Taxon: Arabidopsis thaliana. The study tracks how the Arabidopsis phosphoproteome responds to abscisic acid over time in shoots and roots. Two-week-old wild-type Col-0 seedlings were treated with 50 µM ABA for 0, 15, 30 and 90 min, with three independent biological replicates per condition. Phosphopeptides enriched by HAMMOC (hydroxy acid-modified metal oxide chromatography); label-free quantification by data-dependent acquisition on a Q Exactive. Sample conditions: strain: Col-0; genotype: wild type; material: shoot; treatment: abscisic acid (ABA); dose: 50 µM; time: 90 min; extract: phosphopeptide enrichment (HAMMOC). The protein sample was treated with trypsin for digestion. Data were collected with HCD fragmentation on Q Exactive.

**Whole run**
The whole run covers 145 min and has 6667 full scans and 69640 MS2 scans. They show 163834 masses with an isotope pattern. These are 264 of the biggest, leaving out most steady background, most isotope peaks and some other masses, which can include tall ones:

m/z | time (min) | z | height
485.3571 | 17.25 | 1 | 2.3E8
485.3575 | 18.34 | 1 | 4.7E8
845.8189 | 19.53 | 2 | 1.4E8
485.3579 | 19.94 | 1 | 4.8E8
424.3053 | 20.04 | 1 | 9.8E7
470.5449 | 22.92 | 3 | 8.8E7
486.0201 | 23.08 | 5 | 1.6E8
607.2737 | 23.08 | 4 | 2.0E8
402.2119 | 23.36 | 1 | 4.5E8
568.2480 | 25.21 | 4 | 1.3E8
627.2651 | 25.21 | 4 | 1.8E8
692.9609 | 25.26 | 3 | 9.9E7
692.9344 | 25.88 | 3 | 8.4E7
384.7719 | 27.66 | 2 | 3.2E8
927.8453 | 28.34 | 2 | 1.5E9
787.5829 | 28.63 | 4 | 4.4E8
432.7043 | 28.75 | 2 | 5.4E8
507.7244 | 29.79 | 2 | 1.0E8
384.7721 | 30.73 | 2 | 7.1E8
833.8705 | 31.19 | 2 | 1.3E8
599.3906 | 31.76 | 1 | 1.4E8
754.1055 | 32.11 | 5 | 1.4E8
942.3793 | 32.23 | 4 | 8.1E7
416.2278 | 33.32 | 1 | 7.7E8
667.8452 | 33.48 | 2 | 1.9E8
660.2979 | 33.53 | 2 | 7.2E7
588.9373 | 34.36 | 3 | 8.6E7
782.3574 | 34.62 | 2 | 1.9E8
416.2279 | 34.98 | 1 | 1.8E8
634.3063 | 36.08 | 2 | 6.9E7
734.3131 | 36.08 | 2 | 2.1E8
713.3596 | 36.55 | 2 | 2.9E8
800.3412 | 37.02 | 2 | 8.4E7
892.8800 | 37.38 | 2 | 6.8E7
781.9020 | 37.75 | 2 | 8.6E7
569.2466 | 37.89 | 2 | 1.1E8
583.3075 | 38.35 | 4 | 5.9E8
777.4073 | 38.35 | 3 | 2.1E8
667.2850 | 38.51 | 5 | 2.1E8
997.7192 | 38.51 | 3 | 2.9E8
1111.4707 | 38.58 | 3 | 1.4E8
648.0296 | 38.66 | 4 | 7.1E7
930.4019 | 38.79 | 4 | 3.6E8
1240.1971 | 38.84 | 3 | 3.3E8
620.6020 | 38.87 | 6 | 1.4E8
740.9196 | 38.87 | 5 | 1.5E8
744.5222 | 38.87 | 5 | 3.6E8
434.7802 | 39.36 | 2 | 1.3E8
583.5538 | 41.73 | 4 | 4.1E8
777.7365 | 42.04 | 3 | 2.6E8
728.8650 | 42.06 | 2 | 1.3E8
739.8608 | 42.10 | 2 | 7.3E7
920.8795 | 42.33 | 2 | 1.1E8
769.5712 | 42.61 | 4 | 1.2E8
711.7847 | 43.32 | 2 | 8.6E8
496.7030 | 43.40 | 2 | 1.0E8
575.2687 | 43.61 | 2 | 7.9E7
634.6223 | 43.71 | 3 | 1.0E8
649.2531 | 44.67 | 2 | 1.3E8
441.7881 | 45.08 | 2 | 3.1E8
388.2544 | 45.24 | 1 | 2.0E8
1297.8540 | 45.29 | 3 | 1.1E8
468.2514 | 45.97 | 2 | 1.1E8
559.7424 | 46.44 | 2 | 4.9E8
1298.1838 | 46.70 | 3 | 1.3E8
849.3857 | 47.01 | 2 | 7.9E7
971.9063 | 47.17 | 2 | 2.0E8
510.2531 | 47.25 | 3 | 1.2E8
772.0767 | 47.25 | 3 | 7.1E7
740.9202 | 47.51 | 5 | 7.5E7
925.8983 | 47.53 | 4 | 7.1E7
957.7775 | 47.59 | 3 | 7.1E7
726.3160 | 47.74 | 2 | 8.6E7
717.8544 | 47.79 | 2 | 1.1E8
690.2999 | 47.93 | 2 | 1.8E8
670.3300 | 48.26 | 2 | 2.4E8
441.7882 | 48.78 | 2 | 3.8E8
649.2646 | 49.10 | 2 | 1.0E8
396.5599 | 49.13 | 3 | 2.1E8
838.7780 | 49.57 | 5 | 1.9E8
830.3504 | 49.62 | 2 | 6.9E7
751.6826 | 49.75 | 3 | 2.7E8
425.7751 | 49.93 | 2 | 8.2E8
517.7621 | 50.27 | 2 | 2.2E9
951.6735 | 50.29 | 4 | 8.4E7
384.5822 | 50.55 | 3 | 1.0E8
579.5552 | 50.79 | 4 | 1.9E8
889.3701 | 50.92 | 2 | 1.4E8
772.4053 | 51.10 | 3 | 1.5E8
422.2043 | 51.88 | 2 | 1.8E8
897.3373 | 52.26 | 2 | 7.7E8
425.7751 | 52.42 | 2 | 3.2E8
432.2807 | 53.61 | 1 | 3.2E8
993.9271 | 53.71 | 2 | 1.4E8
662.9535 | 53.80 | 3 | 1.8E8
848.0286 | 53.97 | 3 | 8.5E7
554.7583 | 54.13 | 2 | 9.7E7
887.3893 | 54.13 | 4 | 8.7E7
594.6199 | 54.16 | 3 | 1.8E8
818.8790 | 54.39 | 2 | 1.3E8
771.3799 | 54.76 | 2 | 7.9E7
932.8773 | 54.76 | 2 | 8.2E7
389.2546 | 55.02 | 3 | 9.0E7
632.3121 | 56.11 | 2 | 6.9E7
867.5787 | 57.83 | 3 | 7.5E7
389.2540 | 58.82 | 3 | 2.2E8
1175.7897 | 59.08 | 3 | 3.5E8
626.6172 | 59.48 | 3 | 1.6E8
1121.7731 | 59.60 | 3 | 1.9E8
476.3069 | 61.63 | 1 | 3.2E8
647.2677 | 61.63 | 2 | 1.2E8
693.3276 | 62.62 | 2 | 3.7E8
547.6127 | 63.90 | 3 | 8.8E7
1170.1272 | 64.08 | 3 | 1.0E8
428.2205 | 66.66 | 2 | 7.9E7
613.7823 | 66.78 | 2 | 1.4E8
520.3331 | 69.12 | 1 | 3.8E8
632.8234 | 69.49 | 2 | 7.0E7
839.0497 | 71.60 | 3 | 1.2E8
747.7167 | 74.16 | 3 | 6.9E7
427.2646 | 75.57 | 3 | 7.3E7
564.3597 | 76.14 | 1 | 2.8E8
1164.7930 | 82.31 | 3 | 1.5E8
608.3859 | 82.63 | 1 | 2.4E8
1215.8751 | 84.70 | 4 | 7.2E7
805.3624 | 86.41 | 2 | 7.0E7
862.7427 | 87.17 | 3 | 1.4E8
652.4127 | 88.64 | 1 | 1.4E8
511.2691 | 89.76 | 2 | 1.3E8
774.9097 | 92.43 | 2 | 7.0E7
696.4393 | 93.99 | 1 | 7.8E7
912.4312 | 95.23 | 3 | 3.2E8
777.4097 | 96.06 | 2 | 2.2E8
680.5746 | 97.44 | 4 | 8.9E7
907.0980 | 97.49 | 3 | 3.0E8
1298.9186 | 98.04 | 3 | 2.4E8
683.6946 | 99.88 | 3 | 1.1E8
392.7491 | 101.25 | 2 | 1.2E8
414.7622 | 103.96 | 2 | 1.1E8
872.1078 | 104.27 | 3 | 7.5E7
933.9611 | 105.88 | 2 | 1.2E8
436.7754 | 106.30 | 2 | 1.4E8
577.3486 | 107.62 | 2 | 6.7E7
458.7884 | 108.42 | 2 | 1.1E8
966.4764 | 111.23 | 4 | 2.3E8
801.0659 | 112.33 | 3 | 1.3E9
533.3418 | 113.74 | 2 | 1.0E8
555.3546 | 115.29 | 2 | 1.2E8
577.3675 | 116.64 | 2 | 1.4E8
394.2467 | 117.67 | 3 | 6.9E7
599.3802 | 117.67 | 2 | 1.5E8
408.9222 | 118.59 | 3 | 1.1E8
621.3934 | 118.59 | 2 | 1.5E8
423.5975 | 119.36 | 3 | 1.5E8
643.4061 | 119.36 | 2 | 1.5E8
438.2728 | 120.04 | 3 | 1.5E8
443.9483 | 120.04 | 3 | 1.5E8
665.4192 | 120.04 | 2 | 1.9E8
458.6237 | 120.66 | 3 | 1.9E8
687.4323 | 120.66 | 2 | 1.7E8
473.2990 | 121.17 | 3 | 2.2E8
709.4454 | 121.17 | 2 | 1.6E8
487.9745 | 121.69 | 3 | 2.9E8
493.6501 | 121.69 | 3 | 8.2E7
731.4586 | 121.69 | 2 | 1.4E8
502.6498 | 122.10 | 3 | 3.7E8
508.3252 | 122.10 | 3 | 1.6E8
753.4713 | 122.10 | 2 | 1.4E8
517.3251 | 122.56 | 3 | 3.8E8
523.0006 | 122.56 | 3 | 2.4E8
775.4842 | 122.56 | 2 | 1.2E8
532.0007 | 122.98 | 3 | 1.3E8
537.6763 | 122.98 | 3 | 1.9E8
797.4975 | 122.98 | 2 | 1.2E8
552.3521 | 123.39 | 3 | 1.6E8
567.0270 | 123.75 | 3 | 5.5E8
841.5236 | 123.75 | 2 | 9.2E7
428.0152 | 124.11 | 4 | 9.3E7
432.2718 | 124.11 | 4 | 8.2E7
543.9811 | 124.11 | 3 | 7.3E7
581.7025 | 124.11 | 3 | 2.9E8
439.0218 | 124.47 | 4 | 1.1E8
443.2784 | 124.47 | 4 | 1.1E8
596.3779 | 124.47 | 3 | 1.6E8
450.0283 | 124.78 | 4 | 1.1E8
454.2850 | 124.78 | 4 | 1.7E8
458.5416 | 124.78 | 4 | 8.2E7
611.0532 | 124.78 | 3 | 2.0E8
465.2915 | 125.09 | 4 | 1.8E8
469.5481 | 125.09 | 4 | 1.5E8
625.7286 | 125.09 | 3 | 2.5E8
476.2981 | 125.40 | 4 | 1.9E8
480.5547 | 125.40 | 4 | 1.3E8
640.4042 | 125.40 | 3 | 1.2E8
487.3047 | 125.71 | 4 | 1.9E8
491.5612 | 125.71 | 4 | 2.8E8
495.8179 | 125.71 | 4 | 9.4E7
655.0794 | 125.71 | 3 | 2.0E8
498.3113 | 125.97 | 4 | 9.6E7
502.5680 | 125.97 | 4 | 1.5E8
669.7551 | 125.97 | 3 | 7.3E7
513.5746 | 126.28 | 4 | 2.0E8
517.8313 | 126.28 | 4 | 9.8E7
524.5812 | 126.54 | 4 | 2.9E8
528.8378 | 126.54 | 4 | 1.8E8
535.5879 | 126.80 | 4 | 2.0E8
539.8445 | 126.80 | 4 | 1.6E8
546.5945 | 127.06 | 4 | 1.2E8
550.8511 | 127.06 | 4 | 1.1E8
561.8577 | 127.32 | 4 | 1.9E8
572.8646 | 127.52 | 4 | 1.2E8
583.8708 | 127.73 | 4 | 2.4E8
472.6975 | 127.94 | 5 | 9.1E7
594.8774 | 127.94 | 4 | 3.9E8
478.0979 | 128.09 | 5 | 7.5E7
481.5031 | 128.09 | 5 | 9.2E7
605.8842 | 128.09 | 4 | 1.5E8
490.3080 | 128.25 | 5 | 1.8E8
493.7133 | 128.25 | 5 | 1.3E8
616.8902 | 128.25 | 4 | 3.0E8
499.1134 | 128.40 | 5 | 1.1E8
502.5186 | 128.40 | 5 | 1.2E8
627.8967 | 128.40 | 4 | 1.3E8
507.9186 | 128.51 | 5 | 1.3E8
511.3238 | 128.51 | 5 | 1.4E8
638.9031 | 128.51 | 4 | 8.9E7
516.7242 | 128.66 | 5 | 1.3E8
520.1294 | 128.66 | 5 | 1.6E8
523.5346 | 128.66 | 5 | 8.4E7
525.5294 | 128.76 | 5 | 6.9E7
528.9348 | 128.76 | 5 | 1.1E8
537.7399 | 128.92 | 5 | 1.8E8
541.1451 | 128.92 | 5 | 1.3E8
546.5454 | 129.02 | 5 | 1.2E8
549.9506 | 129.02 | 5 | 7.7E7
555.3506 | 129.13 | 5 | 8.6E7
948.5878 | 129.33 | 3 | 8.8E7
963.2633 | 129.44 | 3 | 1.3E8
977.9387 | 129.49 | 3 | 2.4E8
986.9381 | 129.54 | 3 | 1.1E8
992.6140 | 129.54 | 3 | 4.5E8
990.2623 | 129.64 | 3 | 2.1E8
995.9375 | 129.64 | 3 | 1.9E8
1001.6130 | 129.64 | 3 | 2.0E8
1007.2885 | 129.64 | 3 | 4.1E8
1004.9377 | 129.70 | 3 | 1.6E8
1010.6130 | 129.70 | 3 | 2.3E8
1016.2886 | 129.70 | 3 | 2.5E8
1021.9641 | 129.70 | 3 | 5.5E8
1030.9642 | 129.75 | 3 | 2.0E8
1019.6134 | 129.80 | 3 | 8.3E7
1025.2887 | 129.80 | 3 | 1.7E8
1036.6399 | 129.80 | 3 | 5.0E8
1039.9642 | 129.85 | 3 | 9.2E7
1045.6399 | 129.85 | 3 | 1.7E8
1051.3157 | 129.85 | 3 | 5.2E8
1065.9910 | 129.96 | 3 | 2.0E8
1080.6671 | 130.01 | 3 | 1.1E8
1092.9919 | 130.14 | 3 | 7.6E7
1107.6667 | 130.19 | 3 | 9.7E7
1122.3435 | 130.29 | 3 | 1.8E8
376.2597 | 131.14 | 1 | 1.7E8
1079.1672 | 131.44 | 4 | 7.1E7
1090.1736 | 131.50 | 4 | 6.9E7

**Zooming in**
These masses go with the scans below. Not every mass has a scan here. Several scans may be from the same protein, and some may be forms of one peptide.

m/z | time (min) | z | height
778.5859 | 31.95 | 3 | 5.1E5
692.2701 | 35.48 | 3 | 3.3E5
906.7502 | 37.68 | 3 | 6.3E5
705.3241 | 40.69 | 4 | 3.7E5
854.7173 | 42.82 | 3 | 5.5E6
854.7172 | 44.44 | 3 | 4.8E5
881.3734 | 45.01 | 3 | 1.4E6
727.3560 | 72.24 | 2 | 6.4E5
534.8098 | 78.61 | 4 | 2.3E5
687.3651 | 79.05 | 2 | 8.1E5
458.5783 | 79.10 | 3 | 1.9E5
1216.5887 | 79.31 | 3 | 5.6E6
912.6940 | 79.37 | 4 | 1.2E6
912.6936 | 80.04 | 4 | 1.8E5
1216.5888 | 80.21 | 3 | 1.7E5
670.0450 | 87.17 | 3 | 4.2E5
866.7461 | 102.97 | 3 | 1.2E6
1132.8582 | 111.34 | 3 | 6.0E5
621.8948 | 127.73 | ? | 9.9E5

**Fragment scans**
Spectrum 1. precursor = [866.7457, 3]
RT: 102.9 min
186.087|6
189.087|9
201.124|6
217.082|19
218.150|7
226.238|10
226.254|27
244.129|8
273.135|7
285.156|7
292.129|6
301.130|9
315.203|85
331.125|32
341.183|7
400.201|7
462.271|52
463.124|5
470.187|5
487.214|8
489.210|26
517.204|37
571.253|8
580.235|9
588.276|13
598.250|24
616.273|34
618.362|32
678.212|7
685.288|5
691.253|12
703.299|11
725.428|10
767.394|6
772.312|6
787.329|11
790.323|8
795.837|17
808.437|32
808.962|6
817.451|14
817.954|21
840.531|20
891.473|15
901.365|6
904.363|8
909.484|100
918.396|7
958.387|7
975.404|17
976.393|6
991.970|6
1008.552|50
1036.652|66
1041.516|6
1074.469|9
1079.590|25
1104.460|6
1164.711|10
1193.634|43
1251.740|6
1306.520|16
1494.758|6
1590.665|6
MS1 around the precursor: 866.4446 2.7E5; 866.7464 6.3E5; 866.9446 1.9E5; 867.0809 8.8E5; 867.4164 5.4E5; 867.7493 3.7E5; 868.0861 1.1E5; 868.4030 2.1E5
Proposed peptide: SENWVSNTGESDVNAVTW(+3.99)GVFPAK
Est. probability: 90%
Marked peaks:
y2 218.150
y3 315.203
y4 462.271
y6 618.362
y7 808.437
y8 909.484
y9 1008.552
y10 1079.590
y11 1193.634
y14 1494.758
y19++ 991.970
y20++ 1041.516
b2 217.082
b3 331.125
b4 517.204
b5 616.273
b6 703.299
b8 918.396
b10 1104.460
b12 1306.520
b15 1590.665
y2-NH3 201.124
y8-H2O 891.473
b6-H2O 685.288
b8-NH3 901.365
b9-NH3 958.387
a2 189.087
a4 489.210
a5 588.276
int. NA 186.087
int. NW-CO 273.135
int. VNA 285.156
int. TW(+3.99) 292.129
int. NW 301.130
int. NWV 400.201

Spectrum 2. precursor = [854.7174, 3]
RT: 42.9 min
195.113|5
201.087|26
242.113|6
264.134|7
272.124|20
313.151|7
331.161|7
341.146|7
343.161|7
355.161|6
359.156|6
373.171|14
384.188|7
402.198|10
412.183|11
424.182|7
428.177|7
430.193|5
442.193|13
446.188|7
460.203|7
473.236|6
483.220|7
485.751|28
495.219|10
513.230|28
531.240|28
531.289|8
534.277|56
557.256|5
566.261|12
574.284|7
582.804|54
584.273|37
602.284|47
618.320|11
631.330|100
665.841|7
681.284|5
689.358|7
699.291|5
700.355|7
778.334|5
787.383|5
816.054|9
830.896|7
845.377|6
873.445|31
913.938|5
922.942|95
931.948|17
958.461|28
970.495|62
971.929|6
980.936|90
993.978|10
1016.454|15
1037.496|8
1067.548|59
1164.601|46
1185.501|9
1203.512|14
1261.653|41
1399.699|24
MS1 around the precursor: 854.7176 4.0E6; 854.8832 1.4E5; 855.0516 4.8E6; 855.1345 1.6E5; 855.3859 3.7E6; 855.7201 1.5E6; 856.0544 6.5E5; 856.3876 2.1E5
Proposed peptide: AEATSAAPSSSSSS(+79.97)PPPPPSASGPTTR
Est. probability: 40%
Next best: AEATSAAPSSSS(+79.97)SSPPPPPSASGPTTR, probability 25%; AEATSAAPSSS(+79.97)SSSPPPPPSASGPTTR, probability 15%; AEATSAAPSS(+79.97)SSSSPPPPPSASGPTTR, probability 5%
Same sequence; the site is what is uncertain.
Marked peaks under the best match:
y5 531.289
y6 618.320
y7 689.358
y9 873.445
y10 970.495
y10++ 485.751
y11 1067.548
y11++ 534.277
y12 1164.601
y12++ 582.804
y13 1261.653
y13++ 631.330
y17++ 845.377
y20++ 980.936
y21++ 1016.454
b2 201.087
b3 272.124
b4 373.171
b5 460.203
b6 531.240
b7 602.284
y14-H3PO4++ 665.841
y20-H3PO4++ 931.948
y20-H2O++ 971.929
b4-H2O 355.161
b5-H2O 442.193
b6-H2O 513.230
b7-H2O 584.273
b14-H3PO4 1203.512
a7 574.284
int. PP 195.113
int. SGP 242.113
int. ASGP 313.151
int. ATSA 331.161
int. APSS 343.161
int. PSSS 359.156
int. PSSSS 446.188

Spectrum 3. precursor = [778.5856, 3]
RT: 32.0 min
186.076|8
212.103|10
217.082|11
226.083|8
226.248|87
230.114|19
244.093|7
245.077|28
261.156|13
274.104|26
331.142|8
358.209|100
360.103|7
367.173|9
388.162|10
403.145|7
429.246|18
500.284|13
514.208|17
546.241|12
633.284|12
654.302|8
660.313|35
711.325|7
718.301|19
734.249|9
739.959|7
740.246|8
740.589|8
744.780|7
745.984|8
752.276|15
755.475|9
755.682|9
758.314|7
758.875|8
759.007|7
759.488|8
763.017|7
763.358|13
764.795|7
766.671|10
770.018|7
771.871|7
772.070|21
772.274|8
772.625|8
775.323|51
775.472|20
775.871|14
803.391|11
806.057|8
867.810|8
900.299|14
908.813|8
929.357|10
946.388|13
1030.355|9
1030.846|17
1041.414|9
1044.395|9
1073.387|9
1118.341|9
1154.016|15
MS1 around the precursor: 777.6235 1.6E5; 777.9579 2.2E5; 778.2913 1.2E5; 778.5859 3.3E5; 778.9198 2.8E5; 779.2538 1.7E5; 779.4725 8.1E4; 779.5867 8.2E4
Proposed peptide: SADEDDDNDS(+79.97)EDGNGGFM(+15.99)HPN
Est. probability: 99%
Marked peaks:
y2 230.114
y3 367.173
y4 514.208
y5++ 331.142
y6 718.301
y7 775.323
y7++ 388.162
y9 946.388
y18++ 1030.846
b3 274.104
b4 403.145
y2-H2O 212.103
y6-CH4SO 654.302
y7-CH4SO 711.325
y9-NH3 929.357
y10-NH3 1044.395
y14-H3PO4++ 744.780
int. DED 360.103

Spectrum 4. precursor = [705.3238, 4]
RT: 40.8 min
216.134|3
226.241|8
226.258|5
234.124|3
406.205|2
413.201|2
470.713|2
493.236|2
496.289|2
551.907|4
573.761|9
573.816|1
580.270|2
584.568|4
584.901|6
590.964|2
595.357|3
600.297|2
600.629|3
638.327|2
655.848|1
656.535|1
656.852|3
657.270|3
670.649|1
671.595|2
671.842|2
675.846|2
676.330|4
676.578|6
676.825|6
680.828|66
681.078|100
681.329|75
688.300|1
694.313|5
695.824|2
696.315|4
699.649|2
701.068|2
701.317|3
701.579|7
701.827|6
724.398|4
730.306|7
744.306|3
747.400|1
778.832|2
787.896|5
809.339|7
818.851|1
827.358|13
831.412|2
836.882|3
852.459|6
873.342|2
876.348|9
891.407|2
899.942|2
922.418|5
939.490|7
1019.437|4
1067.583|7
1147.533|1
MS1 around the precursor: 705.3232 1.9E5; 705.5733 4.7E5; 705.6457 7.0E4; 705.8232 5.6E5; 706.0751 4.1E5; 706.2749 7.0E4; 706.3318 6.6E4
Proposed peptide: RLPEVEQSKPPS(+79.97)EDSHLDNSSGSSR
Est. probability: 99%
Marked peaks:
y4 406.205
y5 493.236
y6 580.270
y7 694.313
y8 809.339
y9 922.418
y11++ 573.761
y16++ 876.348
y16+++ 584.568
b4 496.289
b5 595.357
b6 724.398
b7 852.459
b8 939.490
b9 1067.583
b14++ 836.882
b17+++ 670.649
y14-H3PO4++ 730.306
y15-H3PO4++ 778.832
y16-H3PO4++ 827.358
y17-H3PO4++ 891.407
b10-H2O++ 573.816
b14-H3PO4++ 787.896
b15-H3PO4++ 831.412
b16-H3PO4++ 899.942
precursor-H3PO4++++ 680.828
precursor-NH3++++ 701.068
y16+++ 13C 584.901
precursor-H3PO4++++ 13C 681.078
precursor-H3PO4++++ 13C2 681.329
precursor-NH3++++ 13C 701.317

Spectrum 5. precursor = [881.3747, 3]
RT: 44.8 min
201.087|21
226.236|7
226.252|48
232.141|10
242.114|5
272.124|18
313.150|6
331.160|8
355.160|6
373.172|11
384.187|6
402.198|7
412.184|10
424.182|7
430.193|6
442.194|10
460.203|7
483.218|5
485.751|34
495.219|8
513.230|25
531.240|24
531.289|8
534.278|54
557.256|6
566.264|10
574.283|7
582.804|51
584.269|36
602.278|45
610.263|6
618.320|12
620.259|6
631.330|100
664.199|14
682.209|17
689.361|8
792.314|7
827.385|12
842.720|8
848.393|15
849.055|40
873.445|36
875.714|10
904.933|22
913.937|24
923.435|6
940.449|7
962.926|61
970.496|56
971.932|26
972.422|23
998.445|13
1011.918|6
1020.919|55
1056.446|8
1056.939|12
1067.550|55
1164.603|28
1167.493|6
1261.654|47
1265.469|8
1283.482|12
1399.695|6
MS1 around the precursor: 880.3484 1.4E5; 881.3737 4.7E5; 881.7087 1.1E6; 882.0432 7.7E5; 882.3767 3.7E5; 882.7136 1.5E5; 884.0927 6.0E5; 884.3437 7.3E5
Proposed peptide: AEATSAAPSS(+79.97)S(+79.97)SSSPPPPPSASGPTTR
Est. probability: 10%
Next best: AEATSAAPSS(+79.97)SS(+79.97)SSPPPPPSASGPTTR, probability 10%; AEATSAAPSSS(+79.97)S(+79.97)SSPPPPPSASGPTTR, probability 10%; AEATSAAPSS(+79.97)SSSS(+79.97)PPPPPSASGPTTR, probability 10%
Same sequence; the site is what is uncertain.
Marked peaks under the best match:
y5 531.289
y6 618.320
y7 689.361
y9 873.445
y10 970.496
y10++ 485.751
y11 1067.550
y11++ 534.278
y12 1164.603
y12++ 582.804
y13 1261.654
y13++ 631.330
y20++ 1020.919
y21++ 1056.446
b2 201.087
b3 272.124
b4 373.172
b5 460.203
b6 531.240
b7 602.278
y20-H3PO4++ 971.932
y20-H2O++ 1011.918
b4-H2O 355.160
b5-H2O 442.194
b6-H2O 513.230
b7-H2O 584.269
b14-H3PO4 1283.482
a7 574.283
int. SGP 242.114
int. ASGP 313.150
int. ATSA 331.160
y21++ 13C 1056.939

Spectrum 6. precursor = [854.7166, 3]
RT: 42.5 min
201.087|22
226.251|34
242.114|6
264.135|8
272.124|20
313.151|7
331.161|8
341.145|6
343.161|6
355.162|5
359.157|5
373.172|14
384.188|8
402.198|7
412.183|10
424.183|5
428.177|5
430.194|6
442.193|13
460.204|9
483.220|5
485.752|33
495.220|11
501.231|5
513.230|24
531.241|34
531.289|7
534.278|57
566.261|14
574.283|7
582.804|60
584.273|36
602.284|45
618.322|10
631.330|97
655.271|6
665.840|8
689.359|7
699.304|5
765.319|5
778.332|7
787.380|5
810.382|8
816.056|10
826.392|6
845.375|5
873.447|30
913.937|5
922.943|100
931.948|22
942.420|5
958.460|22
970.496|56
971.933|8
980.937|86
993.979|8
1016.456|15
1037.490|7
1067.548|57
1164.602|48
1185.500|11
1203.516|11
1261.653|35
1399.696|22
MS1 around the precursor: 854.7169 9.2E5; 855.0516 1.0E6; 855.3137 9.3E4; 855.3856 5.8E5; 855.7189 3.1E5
Proposed peptide: AEATSAAPSSSSSS(+79.97)PPPPPSASGPTTR
Est. probability: 40%
Next best: AEATSAAPSSSS(+79.97)SSPPPPPSASGPTTR, probability 20%; AEATSAAPSSS(+79.97)SSSPPPPPSASGPTTR, probability 15%; AEATSAAPSS(+79.97)SSSSPPPPPSASGPTTR, probability 10%
Same sequence; the site is what is uncertain.
Marked peaks under the best match:
y5 531.289
y6 618.322
y7 689.359
y9 873.447
y10 970.496
y10++ 485.752
y11 1067.548
y11++ 534.278
y12 1164.602
y12++ 582.804
y13 1261.653
y13++ 631.330
y17++ 845.375
y20++ 980.937
y21++ 1016.456
b2 201.087
b3 272.124
b4 373.172
b5 460.204
b6 531.241
b7 602.284
y14-H3PO4++ 665.840
y20-H3PO4++ 931.948
y20-H2O++ 971.933
b4-H2O 355.162
b5-H2O 442.193
b6-H2O 513.230
b7-H2O 584.273
b11-H2O 942.420
b14-H3PO4 1203.516
a7 574.283
int. SGP 242.114
int. ASGP 313.151
int. ATSA 331.161
int. APSS 343.161
int. PSSS 359.157

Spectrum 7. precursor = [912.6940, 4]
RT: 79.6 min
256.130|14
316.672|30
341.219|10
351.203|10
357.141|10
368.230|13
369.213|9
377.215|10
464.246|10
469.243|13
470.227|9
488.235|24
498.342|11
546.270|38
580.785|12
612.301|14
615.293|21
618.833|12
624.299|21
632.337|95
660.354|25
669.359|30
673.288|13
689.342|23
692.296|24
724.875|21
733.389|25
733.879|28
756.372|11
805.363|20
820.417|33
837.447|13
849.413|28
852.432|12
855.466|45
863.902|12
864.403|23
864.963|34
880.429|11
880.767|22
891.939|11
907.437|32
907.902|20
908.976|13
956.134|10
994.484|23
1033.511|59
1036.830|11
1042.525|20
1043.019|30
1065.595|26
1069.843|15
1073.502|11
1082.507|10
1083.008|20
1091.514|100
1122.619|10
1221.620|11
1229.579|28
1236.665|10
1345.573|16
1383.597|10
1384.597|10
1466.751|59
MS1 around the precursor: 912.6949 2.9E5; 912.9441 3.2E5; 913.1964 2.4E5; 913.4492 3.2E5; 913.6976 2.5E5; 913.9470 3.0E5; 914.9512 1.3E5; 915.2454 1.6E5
Proposed peptide: SESALKPAAPIGNTEPGTLPSGAGVSS(+79.97)PSSSTPASTTR
Est. probability: 85%
Marked peaks:
y3 377.215
y4 464.246
y6 632.337
y6++ 316.672
y7 733.389
y8 820.417
y10 994.484
y11++ 546.270
y13 1345.573
y13++ 673.288
b5 488.235
b9 855.466
b11 1065.595
b12 1122.619
b13 1236.665
b13++ 618.833
b14++ 669.359
b15 1466.751
b15++ 733.879
y12-H3PO4++ 580.785
y13-H3PO4++ 624.299
y23-H3PO4++ 1042.525
y23-H2O++ 1082.507
b4-H2O 357.141
b5-H2O 470.227
b9-H2O 837.447
b14-H2O++ 660.354
b15-H2O++ 724.875
b18-H2O++ 852.432
b19-H2O++ 908.976
int. PGT 256.130
int. KPAA 368.230
int. PGTL 369.213
int. PSGAGV 469.243
int. PIGNTE 612.301
y23-H3PO4++ 13C 1043.019
y23-H2O++ 13C 1083.008

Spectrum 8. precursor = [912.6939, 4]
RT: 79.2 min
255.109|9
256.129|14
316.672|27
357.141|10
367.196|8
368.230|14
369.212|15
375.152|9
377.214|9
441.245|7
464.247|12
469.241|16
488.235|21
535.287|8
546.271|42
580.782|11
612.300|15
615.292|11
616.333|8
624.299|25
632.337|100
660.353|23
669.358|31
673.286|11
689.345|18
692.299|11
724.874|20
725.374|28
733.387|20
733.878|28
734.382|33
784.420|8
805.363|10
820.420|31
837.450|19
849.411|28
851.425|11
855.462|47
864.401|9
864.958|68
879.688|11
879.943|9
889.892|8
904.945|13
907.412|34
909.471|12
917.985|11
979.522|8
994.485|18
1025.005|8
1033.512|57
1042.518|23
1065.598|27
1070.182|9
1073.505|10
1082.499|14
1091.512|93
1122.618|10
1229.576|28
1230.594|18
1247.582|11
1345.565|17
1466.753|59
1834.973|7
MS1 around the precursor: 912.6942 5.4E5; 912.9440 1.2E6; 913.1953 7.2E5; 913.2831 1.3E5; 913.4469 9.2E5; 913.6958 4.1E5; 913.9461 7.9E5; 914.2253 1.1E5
The same precursor as scan 7 and at about the same time. Shared peaks include that scan's y6, y6++, y7, y8, y10, y11++, y13 and y13++.
Proposed peptide: SESALKPAAPIGNTEPGTLPSGAGVSS(+79.97)PSSSTPASTTR
Est. probability: 95%
Marked peaks:
y3 377.214
y4 464.247
y5 535.287
y6 632.337
y6++ 316.672
y7 733.387
y7++ 367.196
y8 820.420
y10 994.485
y11++ 546.271
y13 1345.565
y13++ 673.286
y19++ 907.412
b4 375.152
b5 488.235
b6 616.333
b8 784.420
b9 855.462
b11 1065.598
b12 1122.618
b14++ 669.358
b15 1466.753
b15++ 733.878
b19 1834.973
b19++ 917.985
y12-H3PO4++ 580.782
y13-H3PO4 1247.582
y13-H3PO4++ 624.299
y23-H3PO4++ 1042.518
y23-H2O++ 1082.499
b4-H2O 357.141
b9-H2O 837.450
b14-H2O++ 660.353
b15-H2O++ 724.874
b19-NH3++ 909.471
int. PGT 256.129
int. KPAA 368.230
int. PGTL 369.212
int. PSGAGV 469.241
int. PIGNTE 612.300
b15-H2O++ 13C 725.374
b15++ 13C 734.382

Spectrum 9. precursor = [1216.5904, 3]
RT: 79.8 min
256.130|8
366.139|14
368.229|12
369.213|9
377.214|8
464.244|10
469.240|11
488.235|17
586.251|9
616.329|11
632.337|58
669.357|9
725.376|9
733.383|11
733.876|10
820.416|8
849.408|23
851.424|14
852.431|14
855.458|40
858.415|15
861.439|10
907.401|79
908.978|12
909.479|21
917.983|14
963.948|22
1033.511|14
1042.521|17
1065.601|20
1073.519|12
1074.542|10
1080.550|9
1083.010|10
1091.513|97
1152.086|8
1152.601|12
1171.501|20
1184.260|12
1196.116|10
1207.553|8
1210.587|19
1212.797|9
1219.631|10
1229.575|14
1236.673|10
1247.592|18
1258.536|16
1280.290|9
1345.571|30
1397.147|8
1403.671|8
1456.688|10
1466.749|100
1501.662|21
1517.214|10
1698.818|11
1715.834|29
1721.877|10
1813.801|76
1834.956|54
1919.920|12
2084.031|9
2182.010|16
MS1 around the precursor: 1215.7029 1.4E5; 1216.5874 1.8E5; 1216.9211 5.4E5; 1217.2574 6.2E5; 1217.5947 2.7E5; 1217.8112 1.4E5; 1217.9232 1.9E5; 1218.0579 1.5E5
The same neutral mass as scan 7, at another charge and at about the same time. A modification may sit on another residue here, which would move the fragments between the two sites. Shared peaks include scan 7's b15, b15++, y3, y4, y6, y7, y8 and y13.
Proposed peptide: SESALKPAAPIGNTEPGTLPSGAGVSSPSS(+79.97)STPASTTR
Est. probability: 50%
Next best: SESALKPAAPIGNTEPGTLPSGAGVSSPS(+79.97)SSTPASTTR, probability 35%
Same sequence; the site is what is uncertain.
Marked peaks under the best match:
y3 377.214
y4 464.244
y6 632.337
y7 733.383
y8 820.416
y11 1171.501
y11++ 586.251
y12 1258.536
y13 1345.571
y15 1501.662
y19 1813.801
y19++ 907.401
y20++ 963.948
y23 2182.010
y23++ 1091.513
y29++ 1397.147
b5 488.235
b6 616.329
b9 855.458
b11 1065.601
b13 1236.673
b14++ 669.357
b15 1466.749
b15++ 733.876
b18 1721.877
b18++ 861.439
b19 1834.956
b19++ 917.983
b25++ 1152.086
y11-H3PO4 1073.519
y13-H3PO4 1247.592
y15-H3PO4 1403.671
y19-H3PO4 1715.834
y19-H3PO4++ 858.415
y23-H3PO4 2084.031
y23-H3PO4++ 1042.521
b13-NH3 1219.631
b15-NH3++ 725.376
b18-H2O++ 852.431
b19-H2O++ 908.978
b19-NH3++ 909.479
precursor-H2O+++ 1210.587
int. PGT 256.130
int. KPAA 368.229
int. PGTL 369.213
int. PSGAGV 469.240

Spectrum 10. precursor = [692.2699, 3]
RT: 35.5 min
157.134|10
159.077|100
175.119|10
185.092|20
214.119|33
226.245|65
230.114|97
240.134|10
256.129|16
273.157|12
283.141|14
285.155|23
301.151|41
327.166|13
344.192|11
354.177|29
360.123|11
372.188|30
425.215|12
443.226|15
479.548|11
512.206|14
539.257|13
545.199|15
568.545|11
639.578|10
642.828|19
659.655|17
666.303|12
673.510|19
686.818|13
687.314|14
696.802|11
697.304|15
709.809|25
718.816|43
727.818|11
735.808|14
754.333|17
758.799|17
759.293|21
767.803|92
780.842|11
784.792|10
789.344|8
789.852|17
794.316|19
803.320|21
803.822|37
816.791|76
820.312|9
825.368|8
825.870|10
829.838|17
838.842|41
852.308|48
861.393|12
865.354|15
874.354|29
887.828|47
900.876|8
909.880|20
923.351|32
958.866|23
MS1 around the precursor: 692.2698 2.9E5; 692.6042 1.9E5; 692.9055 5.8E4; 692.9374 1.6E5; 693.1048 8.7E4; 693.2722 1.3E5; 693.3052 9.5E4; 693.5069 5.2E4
Proposed peptide: SAAAAAPM(+15.99)DTS(+79.97)TDS(+79.97)SGFRR
Est. probability: 20%
Next best: SAAAAAPM(+15.99)DTS(+79.97)TDSS(+79.97)GFRR, probability 20%; SAAAAAPM(+15.99)DTSTDS(+79.97)S(+79.97)GFRR, probability 10%; SAAAAAPM(+15.99)DTST(+79.97)DS(+79.97)SGFRR, probability 10%
Same sequence; the site is what is uncertain.
Marked peaks under the best match:
y1 175.119
y6 789.344
y13++ 816.791
y14++ 852.308
y15++ 887.828
y16++ 923.351
y17++ 958.866
y17+++ 639.578
b2 159.077
b3 230.114
b4 301.151
b5 372.188
b6 443.226
b8 687.314
y13-H3PO4++ 767.803
y13-CH4SO++ 784.792
y14-H3PO4++ 803.320
y14-CH4SO++ 820.312
y15-H3PO4++ 838.842
y16-H3PO4++ 874.354
y17-H3PO4++ 909.880
b4-H2O 283.141
b5-H2O 354.177
b6-H2O 425.215
a4 273.157
a5 344.192
int. AAA 214.119
int. AAP 240.134
int. AAAA 285.155
int. PM(+15.99)D 360.123
y14-H3PO4++ 13C 803.822

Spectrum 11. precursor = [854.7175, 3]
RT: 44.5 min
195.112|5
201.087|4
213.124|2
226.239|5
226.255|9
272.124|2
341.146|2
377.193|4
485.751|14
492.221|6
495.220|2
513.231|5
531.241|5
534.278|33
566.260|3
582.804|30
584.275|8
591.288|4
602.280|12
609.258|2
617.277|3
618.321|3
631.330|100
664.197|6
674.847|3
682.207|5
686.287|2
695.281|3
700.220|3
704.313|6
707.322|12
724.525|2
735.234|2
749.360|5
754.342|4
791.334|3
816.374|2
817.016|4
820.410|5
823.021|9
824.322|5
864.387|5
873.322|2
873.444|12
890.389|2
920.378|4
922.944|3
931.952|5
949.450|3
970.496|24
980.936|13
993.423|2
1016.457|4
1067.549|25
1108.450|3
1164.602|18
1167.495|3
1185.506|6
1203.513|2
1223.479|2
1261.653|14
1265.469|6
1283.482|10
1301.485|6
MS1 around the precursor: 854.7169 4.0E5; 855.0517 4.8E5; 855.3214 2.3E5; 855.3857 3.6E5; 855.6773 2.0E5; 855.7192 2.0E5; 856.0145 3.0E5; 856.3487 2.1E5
Proposed peptide: AEATSAAPSSS(+79.97)SSSPPPPPSASGPTTR
Est. probability: 25%
Next best: AEATSAAPSSSS(+79.97)SSPPPPPSASGPTTR, probability 25%; AEATSAAPSS(+79.97)SSSSPPPPPSASGPTTR, probability 20%; AEATSAAPS(+79.97)SSSSSPPPPPSASGPTTR, probability 15%
Same sequence; the site is what is uncertain.
Marked peaks under the best match:
y6 618.321
y9 873.444
y10 970.496
y10++ 485.751
y11 1067.549
y11++ 534.278
y12 1164.602
y12++ 582.804
y13 1261.653
y13++ 631.330
y14++ 674.847
y20++ 980.936
y21++ 1016.457
b2 201.087
b3 272.124
b6 531.241
b7 602.280
b14 1301.485
y20-H3PO4++ 931.952
b6-H2O 513.231
b14-H3PO4 1203.513
b14-H2O 1283.482
int. PP 195.112

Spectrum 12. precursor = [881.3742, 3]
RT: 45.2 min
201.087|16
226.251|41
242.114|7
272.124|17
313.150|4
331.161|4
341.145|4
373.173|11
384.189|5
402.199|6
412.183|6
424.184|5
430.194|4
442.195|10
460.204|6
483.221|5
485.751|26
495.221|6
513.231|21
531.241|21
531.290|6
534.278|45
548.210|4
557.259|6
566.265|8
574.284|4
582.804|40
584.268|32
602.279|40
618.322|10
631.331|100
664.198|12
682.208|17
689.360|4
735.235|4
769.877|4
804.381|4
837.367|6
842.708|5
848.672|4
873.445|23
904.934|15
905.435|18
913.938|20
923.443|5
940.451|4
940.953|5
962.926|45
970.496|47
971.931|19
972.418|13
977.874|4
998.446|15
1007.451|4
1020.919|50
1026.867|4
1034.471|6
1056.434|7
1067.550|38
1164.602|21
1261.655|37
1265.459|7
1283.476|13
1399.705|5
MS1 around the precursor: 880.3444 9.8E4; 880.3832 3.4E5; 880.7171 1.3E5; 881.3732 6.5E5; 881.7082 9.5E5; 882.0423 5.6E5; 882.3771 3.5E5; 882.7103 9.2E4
Proposed peptide: AEATSAAPSS(+79.97)S(+79.97)SSSPPPPPSASGPTTR
Est. probability: 10%
Next best: AEATSAAPSSS(+79.97)S(+79.97)SSPPPPPSASGPTTR, probability 10%; AEATSAAPSS(+79.97)SS(+79.97)SSPPPPPSASGPTTR, probability 10%; AEATSAAPSS(+79.97)SSSS(+79.97)PPPPPSASGPTTR, probability 10%
Same sequence; the site is what is uncertain.
Marked peaks under the best match:
y5 531.290
y6 618.322
y7 689.360
y9 873.445
y10 970.496
y10++ 485.751
y11 1067.550
y11++ 534.278
y12 1164.602
y12++ 582.804
y13 1261.655
y13++ 631.331
y20++ 1020.919
y21++ 1056.434
b2 201.087
b3 272.124
b4 373.173
b5 460.204
b6 531.241
b7 602.279
y20-H3PO4++ 971.931
y21-H3PO4++ 1007.451
b5-H2O 442.195
b6-H2O 513.231
b7-H2O 584.268
b14-H3PO4 1283.476
a7 574.284
int. SGP 242.114
int. ASGP 313.150
int. ATSA 331.161

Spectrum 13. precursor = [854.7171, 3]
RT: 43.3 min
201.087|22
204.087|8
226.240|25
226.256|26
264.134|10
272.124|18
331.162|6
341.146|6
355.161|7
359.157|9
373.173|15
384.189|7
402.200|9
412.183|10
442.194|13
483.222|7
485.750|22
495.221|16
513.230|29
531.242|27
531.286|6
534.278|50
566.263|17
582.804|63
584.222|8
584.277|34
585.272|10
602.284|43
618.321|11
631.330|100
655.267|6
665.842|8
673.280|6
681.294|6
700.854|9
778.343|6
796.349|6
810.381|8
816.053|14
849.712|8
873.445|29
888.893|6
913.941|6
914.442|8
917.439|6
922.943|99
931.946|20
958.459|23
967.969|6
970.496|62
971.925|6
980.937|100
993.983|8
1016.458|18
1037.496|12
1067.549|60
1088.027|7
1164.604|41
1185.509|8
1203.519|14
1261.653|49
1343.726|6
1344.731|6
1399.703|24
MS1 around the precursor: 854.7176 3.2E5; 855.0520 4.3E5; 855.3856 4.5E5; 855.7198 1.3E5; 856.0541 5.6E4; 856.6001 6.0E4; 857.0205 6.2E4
Proposed peptide: AEATSAAPSSSSSS(+79.97)PPPPPSASGPTTR
Est. probability: 40%
Next best: AEATSAAPSSS(+79.97)SSSPPPPPSASGPTTR, probability 20%; AEATSAAPSSSS(+79.97)SSPPPPPSASGPTTR, probability 15%; AEATSAAPSS(+79.97)SSSSPPPPPSASGPTTR, probability 15%
Same sequence; the site is what is uncertain.
Marked peaks under the best match:
y5 531.286
y6 618.321
y9 873.445
y10 970.496
y10++ 485.750
y11 1067.549
y11++ 534.278
y12 1164.604
y12++ 582.804
y13 1261.653
y13++ 631.330
y18++ 888.893
y20++ 980.937
y21++ 1016.458
b2 201.087
b3 272.124
b4 373.173
b6 531.242
b7 602.284
y14-H3PO4++ 665.842
y20-H3PO4++ 931.946
y20-H2O++ 971.925
b4-H2O 355.161
b5-H2O 442.194
b6-H2O 513.230
b14-H3PO4 1203.519
int. ATSA 331.162
int. PSSS 359.157

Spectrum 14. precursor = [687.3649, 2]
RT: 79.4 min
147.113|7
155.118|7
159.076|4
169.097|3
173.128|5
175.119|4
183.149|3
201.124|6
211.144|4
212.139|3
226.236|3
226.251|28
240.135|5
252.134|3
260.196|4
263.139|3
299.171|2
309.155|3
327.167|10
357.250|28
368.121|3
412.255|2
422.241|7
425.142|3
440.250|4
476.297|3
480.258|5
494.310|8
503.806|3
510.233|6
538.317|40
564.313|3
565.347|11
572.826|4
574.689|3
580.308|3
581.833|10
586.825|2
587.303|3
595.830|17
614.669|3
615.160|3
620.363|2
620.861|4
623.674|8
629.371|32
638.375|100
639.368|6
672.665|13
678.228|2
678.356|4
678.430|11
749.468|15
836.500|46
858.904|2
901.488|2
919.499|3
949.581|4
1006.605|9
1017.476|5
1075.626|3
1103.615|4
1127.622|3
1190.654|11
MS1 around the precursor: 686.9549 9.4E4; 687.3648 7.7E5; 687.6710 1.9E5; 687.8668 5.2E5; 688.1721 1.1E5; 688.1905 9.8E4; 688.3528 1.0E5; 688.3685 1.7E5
Proposed peptide: LSS(+79.97)GLSALAHPLK
Est. probability: 99%
Marked peaks:
y1 147.113
y2 260.196
y3 357.250
y4 494.310
y5 565.347
y6 678.430
y7 749.468
y8 836.500
y9 949.581
y10 1006.605
y10++ 503.806
y11++ 587.303
b2 201.124
b3 368.121
b4 425.142
b10 1017.476
y4-H2O 476.297
y11-H3PO4 1075.626
y11-H3PO4++ 538.317
y12-H3PO4++ 581.833
b4-H3PO4 327.167
b5-H3PO4 440.250
b10-H3PO4 919.499
a2 173.128
precursor-H3PO4++ 638.375
precursor-H2O++ 678.356
int. SA 159.076
int. PL-CO 183.149
int. PL 211.144

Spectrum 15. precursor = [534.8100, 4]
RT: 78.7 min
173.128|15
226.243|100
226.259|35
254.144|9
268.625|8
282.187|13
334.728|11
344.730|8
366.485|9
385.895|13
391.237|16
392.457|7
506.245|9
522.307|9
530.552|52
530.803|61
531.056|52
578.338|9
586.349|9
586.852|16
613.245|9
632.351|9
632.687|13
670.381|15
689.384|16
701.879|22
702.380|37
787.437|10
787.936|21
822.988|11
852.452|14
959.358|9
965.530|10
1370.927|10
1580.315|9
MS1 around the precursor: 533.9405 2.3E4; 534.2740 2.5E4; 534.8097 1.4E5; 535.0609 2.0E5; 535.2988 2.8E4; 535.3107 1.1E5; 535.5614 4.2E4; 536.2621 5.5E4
Proposed peptide: KILAHGITSLHLYTLNVDK
Est. probability: 90%
Marked peaks:
y6 689.384
y7 852.452
y8 965.530
y12++ 702.380
y14++ 787.437
y17+++ 632.351
b5++ 282.187
b11++ 586.349
b11+++ 391.237
precursor-NH3++++ 530.552
precursor-NH3++++ 13C 530.803
precursor-NH3++++ 13C2 531.056
y17+++ 13C 632.687

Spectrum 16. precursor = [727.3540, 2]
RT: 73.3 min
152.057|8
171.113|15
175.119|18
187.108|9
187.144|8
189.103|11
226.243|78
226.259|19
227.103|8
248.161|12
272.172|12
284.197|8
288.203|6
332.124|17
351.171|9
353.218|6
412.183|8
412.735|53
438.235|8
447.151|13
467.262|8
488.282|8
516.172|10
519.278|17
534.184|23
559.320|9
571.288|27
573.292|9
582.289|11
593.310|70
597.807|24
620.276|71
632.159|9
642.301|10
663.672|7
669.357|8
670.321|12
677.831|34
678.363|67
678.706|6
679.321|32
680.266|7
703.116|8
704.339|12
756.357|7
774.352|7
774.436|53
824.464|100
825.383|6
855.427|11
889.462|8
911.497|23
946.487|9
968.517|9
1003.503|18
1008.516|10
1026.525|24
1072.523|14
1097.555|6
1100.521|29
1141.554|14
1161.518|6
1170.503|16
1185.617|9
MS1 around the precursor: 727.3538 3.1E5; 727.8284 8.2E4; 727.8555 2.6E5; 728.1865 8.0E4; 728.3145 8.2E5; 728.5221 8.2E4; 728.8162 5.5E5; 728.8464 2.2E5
Proposed peptide: GILS(+79.97)GGDPNTTLTK
Est. probability: 99%
Marked peaks:
y2 248.161
y7 774.436
y8 889.462
y9 946.487
y10 1003.503
y11 1170.503
y12++ 642.301
b2 171.113
b3 284.197
b7 680.266
y11-H3PO4 1072.523
y12-H3PO4 1185.617
y12-H3PO4++ 593.310
b4-H3PO4 353.218
b6-H3PO4 467.262
b7-H3PO4 582.289
precursor-H3PO4++ 678.363

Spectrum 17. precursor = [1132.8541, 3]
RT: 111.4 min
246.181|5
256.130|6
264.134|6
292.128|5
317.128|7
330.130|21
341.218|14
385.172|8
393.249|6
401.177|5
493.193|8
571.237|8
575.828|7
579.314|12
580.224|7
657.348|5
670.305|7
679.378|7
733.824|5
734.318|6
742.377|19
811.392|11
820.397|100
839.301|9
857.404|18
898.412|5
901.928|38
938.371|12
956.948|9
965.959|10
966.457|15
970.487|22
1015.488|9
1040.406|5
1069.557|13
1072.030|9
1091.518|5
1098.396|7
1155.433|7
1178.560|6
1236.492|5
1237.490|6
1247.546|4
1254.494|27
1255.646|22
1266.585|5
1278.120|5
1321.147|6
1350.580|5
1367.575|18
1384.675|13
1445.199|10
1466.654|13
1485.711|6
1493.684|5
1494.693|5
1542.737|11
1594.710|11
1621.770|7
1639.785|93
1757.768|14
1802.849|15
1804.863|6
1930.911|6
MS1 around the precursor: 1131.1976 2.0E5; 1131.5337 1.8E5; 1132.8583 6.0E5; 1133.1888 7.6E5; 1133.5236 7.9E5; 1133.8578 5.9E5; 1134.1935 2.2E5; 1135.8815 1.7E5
Proposed peptide: DVDYSSGDVC(+57.02)GVLVQYPGTEGEVLDYGEFVK
Est. probability: 99%
Marked peaks:
y2 246.181
y3 393.249
y5 579.314
y6 742.377
y7 857.404
y8 970.487
y9 1069.557
y12 1384.675
y13 1485.711
y14 1542.737
y15 1639.785
y15++ 820.397
y16 1802.849
y16++ 901.928
y17 1930.911
y17++ 965.959
y18++ 1015.488
y19++ 1072.030
b3 330.130
b4 493.193
b5 580.224
b8 839.301
b9 938.371
b10 1098.396
b11 1155.433
b12 1254.494
b13 1367.575
b14 1466.654
b15 1594.710
b16 1757.768
y15-H2O 1621.770
y15-H2O++ 811.392
y17-H2O++ 956.948
b12-H2O 1236.492
int. PGT 256.130
int. QY-CO 264.134
int. QY 292.128
int. VC(+57.02)G 317.128
int. LVQ 341.218
int. PGTE 385.172
int. PGTEGE 571.237
y17++ 13C 966.457
b12-H2O 13C 1237.490

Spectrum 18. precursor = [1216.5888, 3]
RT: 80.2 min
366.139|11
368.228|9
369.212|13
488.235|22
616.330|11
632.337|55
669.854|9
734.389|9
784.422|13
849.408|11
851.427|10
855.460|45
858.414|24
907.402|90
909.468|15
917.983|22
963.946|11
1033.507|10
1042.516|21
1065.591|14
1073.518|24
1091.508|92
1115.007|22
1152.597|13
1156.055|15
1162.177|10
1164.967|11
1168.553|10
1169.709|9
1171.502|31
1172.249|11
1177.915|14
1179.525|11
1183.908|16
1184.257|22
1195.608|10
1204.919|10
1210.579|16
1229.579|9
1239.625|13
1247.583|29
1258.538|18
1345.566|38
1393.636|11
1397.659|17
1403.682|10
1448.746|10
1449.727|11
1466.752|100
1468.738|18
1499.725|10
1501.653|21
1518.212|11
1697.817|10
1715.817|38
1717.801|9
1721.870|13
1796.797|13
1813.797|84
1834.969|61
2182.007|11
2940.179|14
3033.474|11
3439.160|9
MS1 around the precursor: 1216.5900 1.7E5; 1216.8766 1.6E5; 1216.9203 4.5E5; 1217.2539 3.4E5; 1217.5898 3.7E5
Proposed peptide: SESALKPAAPIGNTEPGTLPSGAGVSSPSSST(+79.97)PASTTR
Est. probability: 30%
Next best: SESALKPAAPIGNTEPGTLPSGAGVSSPSS(+79.97)STPASTTR, probability 25%; SESALKPAAPIGNTEPGTLPSGAGVSSPSSS(+79.97)TPASTTR, probability 20%; SESALKPAAPIGNTEPGTLPSGAGVSSPS(+79.97)SSTPASTTR, probability 10%
Same sequence; the site is what is uncertain.
Marked peaks under the best match:
y6 632.337
y11 1171.502
y12 1258.538
y13 1345.566
y15 1501.653
y19 1813.797
y19++ 907.402
y20++ 963.946
y23 2182.007
y23++ 1091.508
b5 488.235
b6 616.330
b8 784.422
b9 855.460
b11 1065.591
b15 1466.752
b18 1721.870
b19 1834.969
b19++ 917.983
b26++ 1195.608
y11-H3PO4 1073.518
y13-H3PO4 1247.583
y15-H3PO4 1403.682
y19-H3PO4 1715.817
y19-H3PO4++ 858.414
y23-H3PO4++ 1042.516
b15-H2O 1448.746
b15-NH3 1449.727
b19-NH3++ 909.468
precursor-H2O+++ 1210.579
int. KPAA 368.228
int. PGTL 369.212

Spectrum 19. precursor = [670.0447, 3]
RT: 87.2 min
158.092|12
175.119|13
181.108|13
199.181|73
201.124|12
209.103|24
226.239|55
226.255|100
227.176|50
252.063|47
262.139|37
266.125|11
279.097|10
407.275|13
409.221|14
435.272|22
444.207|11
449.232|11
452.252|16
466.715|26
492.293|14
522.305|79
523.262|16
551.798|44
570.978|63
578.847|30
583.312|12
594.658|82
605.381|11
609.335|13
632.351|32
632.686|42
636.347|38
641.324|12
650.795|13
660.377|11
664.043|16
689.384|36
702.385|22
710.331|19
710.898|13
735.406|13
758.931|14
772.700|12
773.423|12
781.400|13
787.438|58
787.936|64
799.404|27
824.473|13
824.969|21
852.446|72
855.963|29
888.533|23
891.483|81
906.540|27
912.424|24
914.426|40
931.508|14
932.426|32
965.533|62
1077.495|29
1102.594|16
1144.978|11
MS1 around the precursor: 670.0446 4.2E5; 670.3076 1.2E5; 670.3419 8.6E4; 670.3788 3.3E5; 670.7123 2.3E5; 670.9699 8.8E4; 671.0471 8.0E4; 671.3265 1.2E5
Compared with scan 15, the neutral mass is about 128.10 Da lighter. Recurring here: scan 15's y6, y7, y8, y12++, y14++ and y17+++. Moved by the same mass, divided by the ion's charge: that scan's b11++ to 522.305 (b10++ here).
Proposed peptide: ILAHGITSLHLYTLNVDK
Est. probability: 99%
Marked peaks:
y2 262.139
y3++ 181.108
y6 689.384
y7 852.446
y8 965.533
y9 1102.594
y9++ 551.798
y12++ 702.385
y13++ 758.931
y14++ 787.438
y15++ 855.963
y15+++ 570.978
y16++ 891.483
y16+++ 594.658
y17+++ 632.351
b2 227.176
b4 435.272
b5 492.293
b6 605.381
b9 906.540
b10++ 522.305
b11++ 578.847
b12++ 660.377
b13++ 710.898
b15++ 824.473
b17++ 931.508
b9-H2O 888.533
a2 199.181
a4 407.275
precursor-H2O+++ 664.043
int. SL 201.124
int. AH 209.103
int. AHG 266.125
int. HGIT 409.221
y17+++ 13C 632.686
y14++ 13C 787.936
b15++ 13C 824.969

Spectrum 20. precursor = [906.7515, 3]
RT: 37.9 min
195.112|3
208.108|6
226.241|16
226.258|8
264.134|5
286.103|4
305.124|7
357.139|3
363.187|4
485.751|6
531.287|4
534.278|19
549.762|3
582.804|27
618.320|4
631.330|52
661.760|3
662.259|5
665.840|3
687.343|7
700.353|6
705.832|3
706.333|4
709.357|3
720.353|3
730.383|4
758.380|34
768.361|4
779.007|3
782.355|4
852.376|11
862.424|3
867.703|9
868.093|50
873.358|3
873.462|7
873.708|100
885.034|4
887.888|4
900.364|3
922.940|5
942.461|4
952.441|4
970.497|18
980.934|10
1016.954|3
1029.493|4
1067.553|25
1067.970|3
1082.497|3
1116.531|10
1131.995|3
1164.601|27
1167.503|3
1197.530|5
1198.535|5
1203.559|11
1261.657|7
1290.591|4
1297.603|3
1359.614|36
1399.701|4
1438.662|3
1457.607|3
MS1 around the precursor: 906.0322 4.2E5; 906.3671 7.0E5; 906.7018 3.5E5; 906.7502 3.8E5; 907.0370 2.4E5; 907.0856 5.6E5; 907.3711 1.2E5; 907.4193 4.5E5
Proposed peptide: RAEATSAAPSSSSSS(+79.97)PPPPPSASGPTTR
Est. probability: 98%
Marked peaks:
y5 531.287
y6 618.320
y10 970.497
y10++ 485.751
y11 1067.553
y11++ 534.278
y12 1164.601
y12++ 582.804
y13 1261.657
y13++ 631.330
y20++ 980.934
b7 687.343
b8 758.380
b10 942.461
b11 1029.493
b12 1116.531
b13 1203.559
b14 1290.591
y14-H3PO4++ 665.840
y14-H2O++ 705.832
y15-H3PO4++ 709.357
b12-H2O++ 549.762
b15-H3PO4 1359.614
b20-H3PO4++ 922.940
a8 730.383
int. PP 195.112
y14-H2O++ 13C 706.333

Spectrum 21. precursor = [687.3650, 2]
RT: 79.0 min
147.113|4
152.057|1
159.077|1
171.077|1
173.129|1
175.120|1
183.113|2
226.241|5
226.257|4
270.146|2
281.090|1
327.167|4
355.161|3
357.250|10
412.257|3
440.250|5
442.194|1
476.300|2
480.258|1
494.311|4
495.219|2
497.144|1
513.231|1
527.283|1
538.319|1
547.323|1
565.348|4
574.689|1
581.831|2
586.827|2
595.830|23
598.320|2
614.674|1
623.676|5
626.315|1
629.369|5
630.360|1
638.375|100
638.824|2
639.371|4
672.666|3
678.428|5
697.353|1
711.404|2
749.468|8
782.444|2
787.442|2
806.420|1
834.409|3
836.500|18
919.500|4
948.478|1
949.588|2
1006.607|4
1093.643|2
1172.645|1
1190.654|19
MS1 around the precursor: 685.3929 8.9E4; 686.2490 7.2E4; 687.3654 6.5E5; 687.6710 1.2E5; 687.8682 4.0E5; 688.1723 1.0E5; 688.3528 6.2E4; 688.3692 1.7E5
The same precursor as scan 14 and at about the same time. A modification may sit on another residue here, which would move the fragments between the two sites. Shared peaks include scan 14's y3, y4, y5, y6, y7, y8, y9 and y10.
Proposed peptide: LS(+79.97)SGLSALAHPLK
Est. probability: 99%
Marked peaks:
y1 147.113
y3 357.250
y4 494.311
y5 565.348
y6 678.428
y7 749.468
y8 836.500
y9 949.588
y10 1006.607
y11 1093.643
y11++ 547.323
b2 281.090
y4-H2O 476.300
y11-H2O++ 538.319
y12-H3PO4++ 581.831
b2-H3PO4 183.113
b3-H3PO4 270.146
b4-H3PO4 327.167
b5-H3PO4 440.250
b6-H3PO4 527.283
b7-H3PO4 598.320
b8-H3PO4 711.404
b9-H3PO4 782.444
b10-H3PO4 919.500
precursor-H3PO4++ 638.375
int. SA 159.077

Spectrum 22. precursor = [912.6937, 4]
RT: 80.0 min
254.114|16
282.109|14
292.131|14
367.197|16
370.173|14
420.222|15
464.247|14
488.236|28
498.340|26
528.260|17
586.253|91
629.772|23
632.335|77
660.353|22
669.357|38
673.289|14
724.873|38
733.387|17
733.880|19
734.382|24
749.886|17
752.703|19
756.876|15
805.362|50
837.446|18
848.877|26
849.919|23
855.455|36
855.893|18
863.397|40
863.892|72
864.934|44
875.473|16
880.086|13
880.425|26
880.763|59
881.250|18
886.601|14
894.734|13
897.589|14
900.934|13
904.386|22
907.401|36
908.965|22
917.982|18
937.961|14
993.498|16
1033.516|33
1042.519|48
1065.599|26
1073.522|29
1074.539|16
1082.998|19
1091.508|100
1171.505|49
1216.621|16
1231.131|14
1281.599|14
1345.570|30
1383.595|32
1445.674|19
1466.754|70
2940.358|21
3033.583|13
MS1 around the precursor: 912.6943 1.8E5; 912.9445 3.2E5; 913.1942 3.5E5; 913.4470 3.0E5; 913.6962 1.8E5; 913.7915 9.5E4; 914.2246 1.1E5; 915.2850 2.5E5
Proposed peptide: SESALKPAAPIGNTEPGTLPSGAGVSSPSSS(+79.97)TPASTTR
Est. probability: 35%
Next best: SESALKPAAPIGNTEPGTLPSGAGVSSPSS(+79.97)STPASTTR, probability 30%; SESALKPAAPIGNTEPGTLPSGAGVSSPS(+79.97)SSTPASTTR, probability 20%
Same sequence; the site is what is uncertain.
Marked peaks under the best match:
y4 464.247
y6 632.335
y7 733.387
y7++ 367.197
y11 1171.505
y11++ 586.253
y12++ 629.772
y13 1345.570
y13++ 673.289
y19++ 907.401
y23++ 1091.508
b5 488.236
b9 855.455
b11 1065.599
b14++ 669.357
b15 1466.754
b15++ 733.880
b19++ 917.982
y11-H3PO4 1073.522
y23-H3PO4++ 1042.519
y23-NH3++ 1082.998
b9-H2O 837.446
b14-H2O++ 660.353
b15-H2O++ 724.873
int. PSGAG 370.173
b15++ 13C 734.382

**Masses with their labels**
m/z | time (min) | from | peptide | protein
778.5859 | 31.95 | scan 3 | SADEDDDNDS(+79.97)EDGNGGFM(+15.99)HPN | UPL3
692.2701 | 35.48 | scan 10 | SAAAAAPM(+15.99)DTS(+79.97)TDS(+79.97)SGFRR (only a guess) | UPL3, if the peptide is right
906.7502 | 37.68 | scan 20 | RAEATSAAPSSSSSS(+79.97)PPPPPSASGPTTR | UPL3
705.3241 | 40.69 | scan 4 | RLPEVEQSKPPS(+79.97)EDSHLDNSSGSSR | HSFA5
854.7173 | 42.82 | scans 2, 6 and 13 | AEATSAAPSSSSSS(+79.97)PPPPPSASGPTTR (site uncertain) | UPL3
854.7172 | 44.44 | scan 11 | AEATSAAPSSS(+79.97)SSSPPPPPSASGPTTR (site uncertain) | UPL3
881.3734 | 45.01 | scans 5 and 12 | AEATSAAPSS(+79.97)S(+79.97)SSSPPPPPSASGPTTR (only a guess) | UPL3, if the peptide is right
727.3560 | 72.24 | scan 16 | GILS(+79.97)GGDPNTTLTK | HSFA5
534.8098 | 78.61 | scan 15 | KILAHGITSLHLYTLNVDK | MTHFR1
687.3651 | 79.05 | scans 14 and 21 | LSS(+79.97)GLSALAHPLK | UPL3
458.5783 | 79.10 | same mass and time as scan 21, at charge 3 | LS(+79.97)SGLSALAHPLK | UPL3
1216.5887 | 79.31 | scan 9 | SESALKPAAPIGNTEPGTLPSGAGVSSPSS(+79.97)STPASTTR (site uncertain) | UPL3
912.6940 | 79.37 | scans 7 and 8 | SESALKPAAPIGNTEPGTLPSGAGVSS(+79.97)PSSSTPASTTR | UPL3
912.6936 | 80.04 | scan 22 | SESALKPAAPIGNTEPGTLPSGAGVSSPSSS(+79.97)TPASTTR (site uncertain) | UPL3
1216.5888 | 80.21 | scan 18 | SESALKPAAPIGNTEPGTLPSGAGVSSPSSST(+79.97)PASTTR (site uncertain) | UPL3
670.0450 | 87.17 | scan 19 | ILAHGITSLHLYTLNVDK | MTHFR1
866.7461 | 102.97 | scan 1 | SENWVSNTGESDVNAVTW(+3.99)GVFPAK | MTHFR1
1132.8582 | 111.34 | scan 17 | DVDYSSGDVC(+57.02)GVLVQYPGTEGEVLDYGEFVK | GLDP2
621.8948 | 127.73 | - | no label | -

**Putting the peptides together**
- Scans 1, 15 and 19: 3 peptides of Methylenetetrahydrofolate reductase (NADH) 1 (MTHFR1, Q9SE60). These scans cover residues 273-291 and 500-523 of its 592 residues.
- Scans 2, 3, 6, 7, 8, 9, 11, 13, 14, 18, 20, 21 and 22: 5 peptides of E3 ubiquitin-protein ligase UPL3 (UPL3, Q6WWW4). These scans cover residues 8-35, 135-155, 913-925 and 967-1004 of its 1888 residues. Scans 5, 10 and 12 may belong here too.
- Scans 4 and 16: 2 peptides of Heat stress transcription factor A-5 (HSFA5, Q94BZ5). These scans cover residues 217-241 and 286-299 of its 466 residues.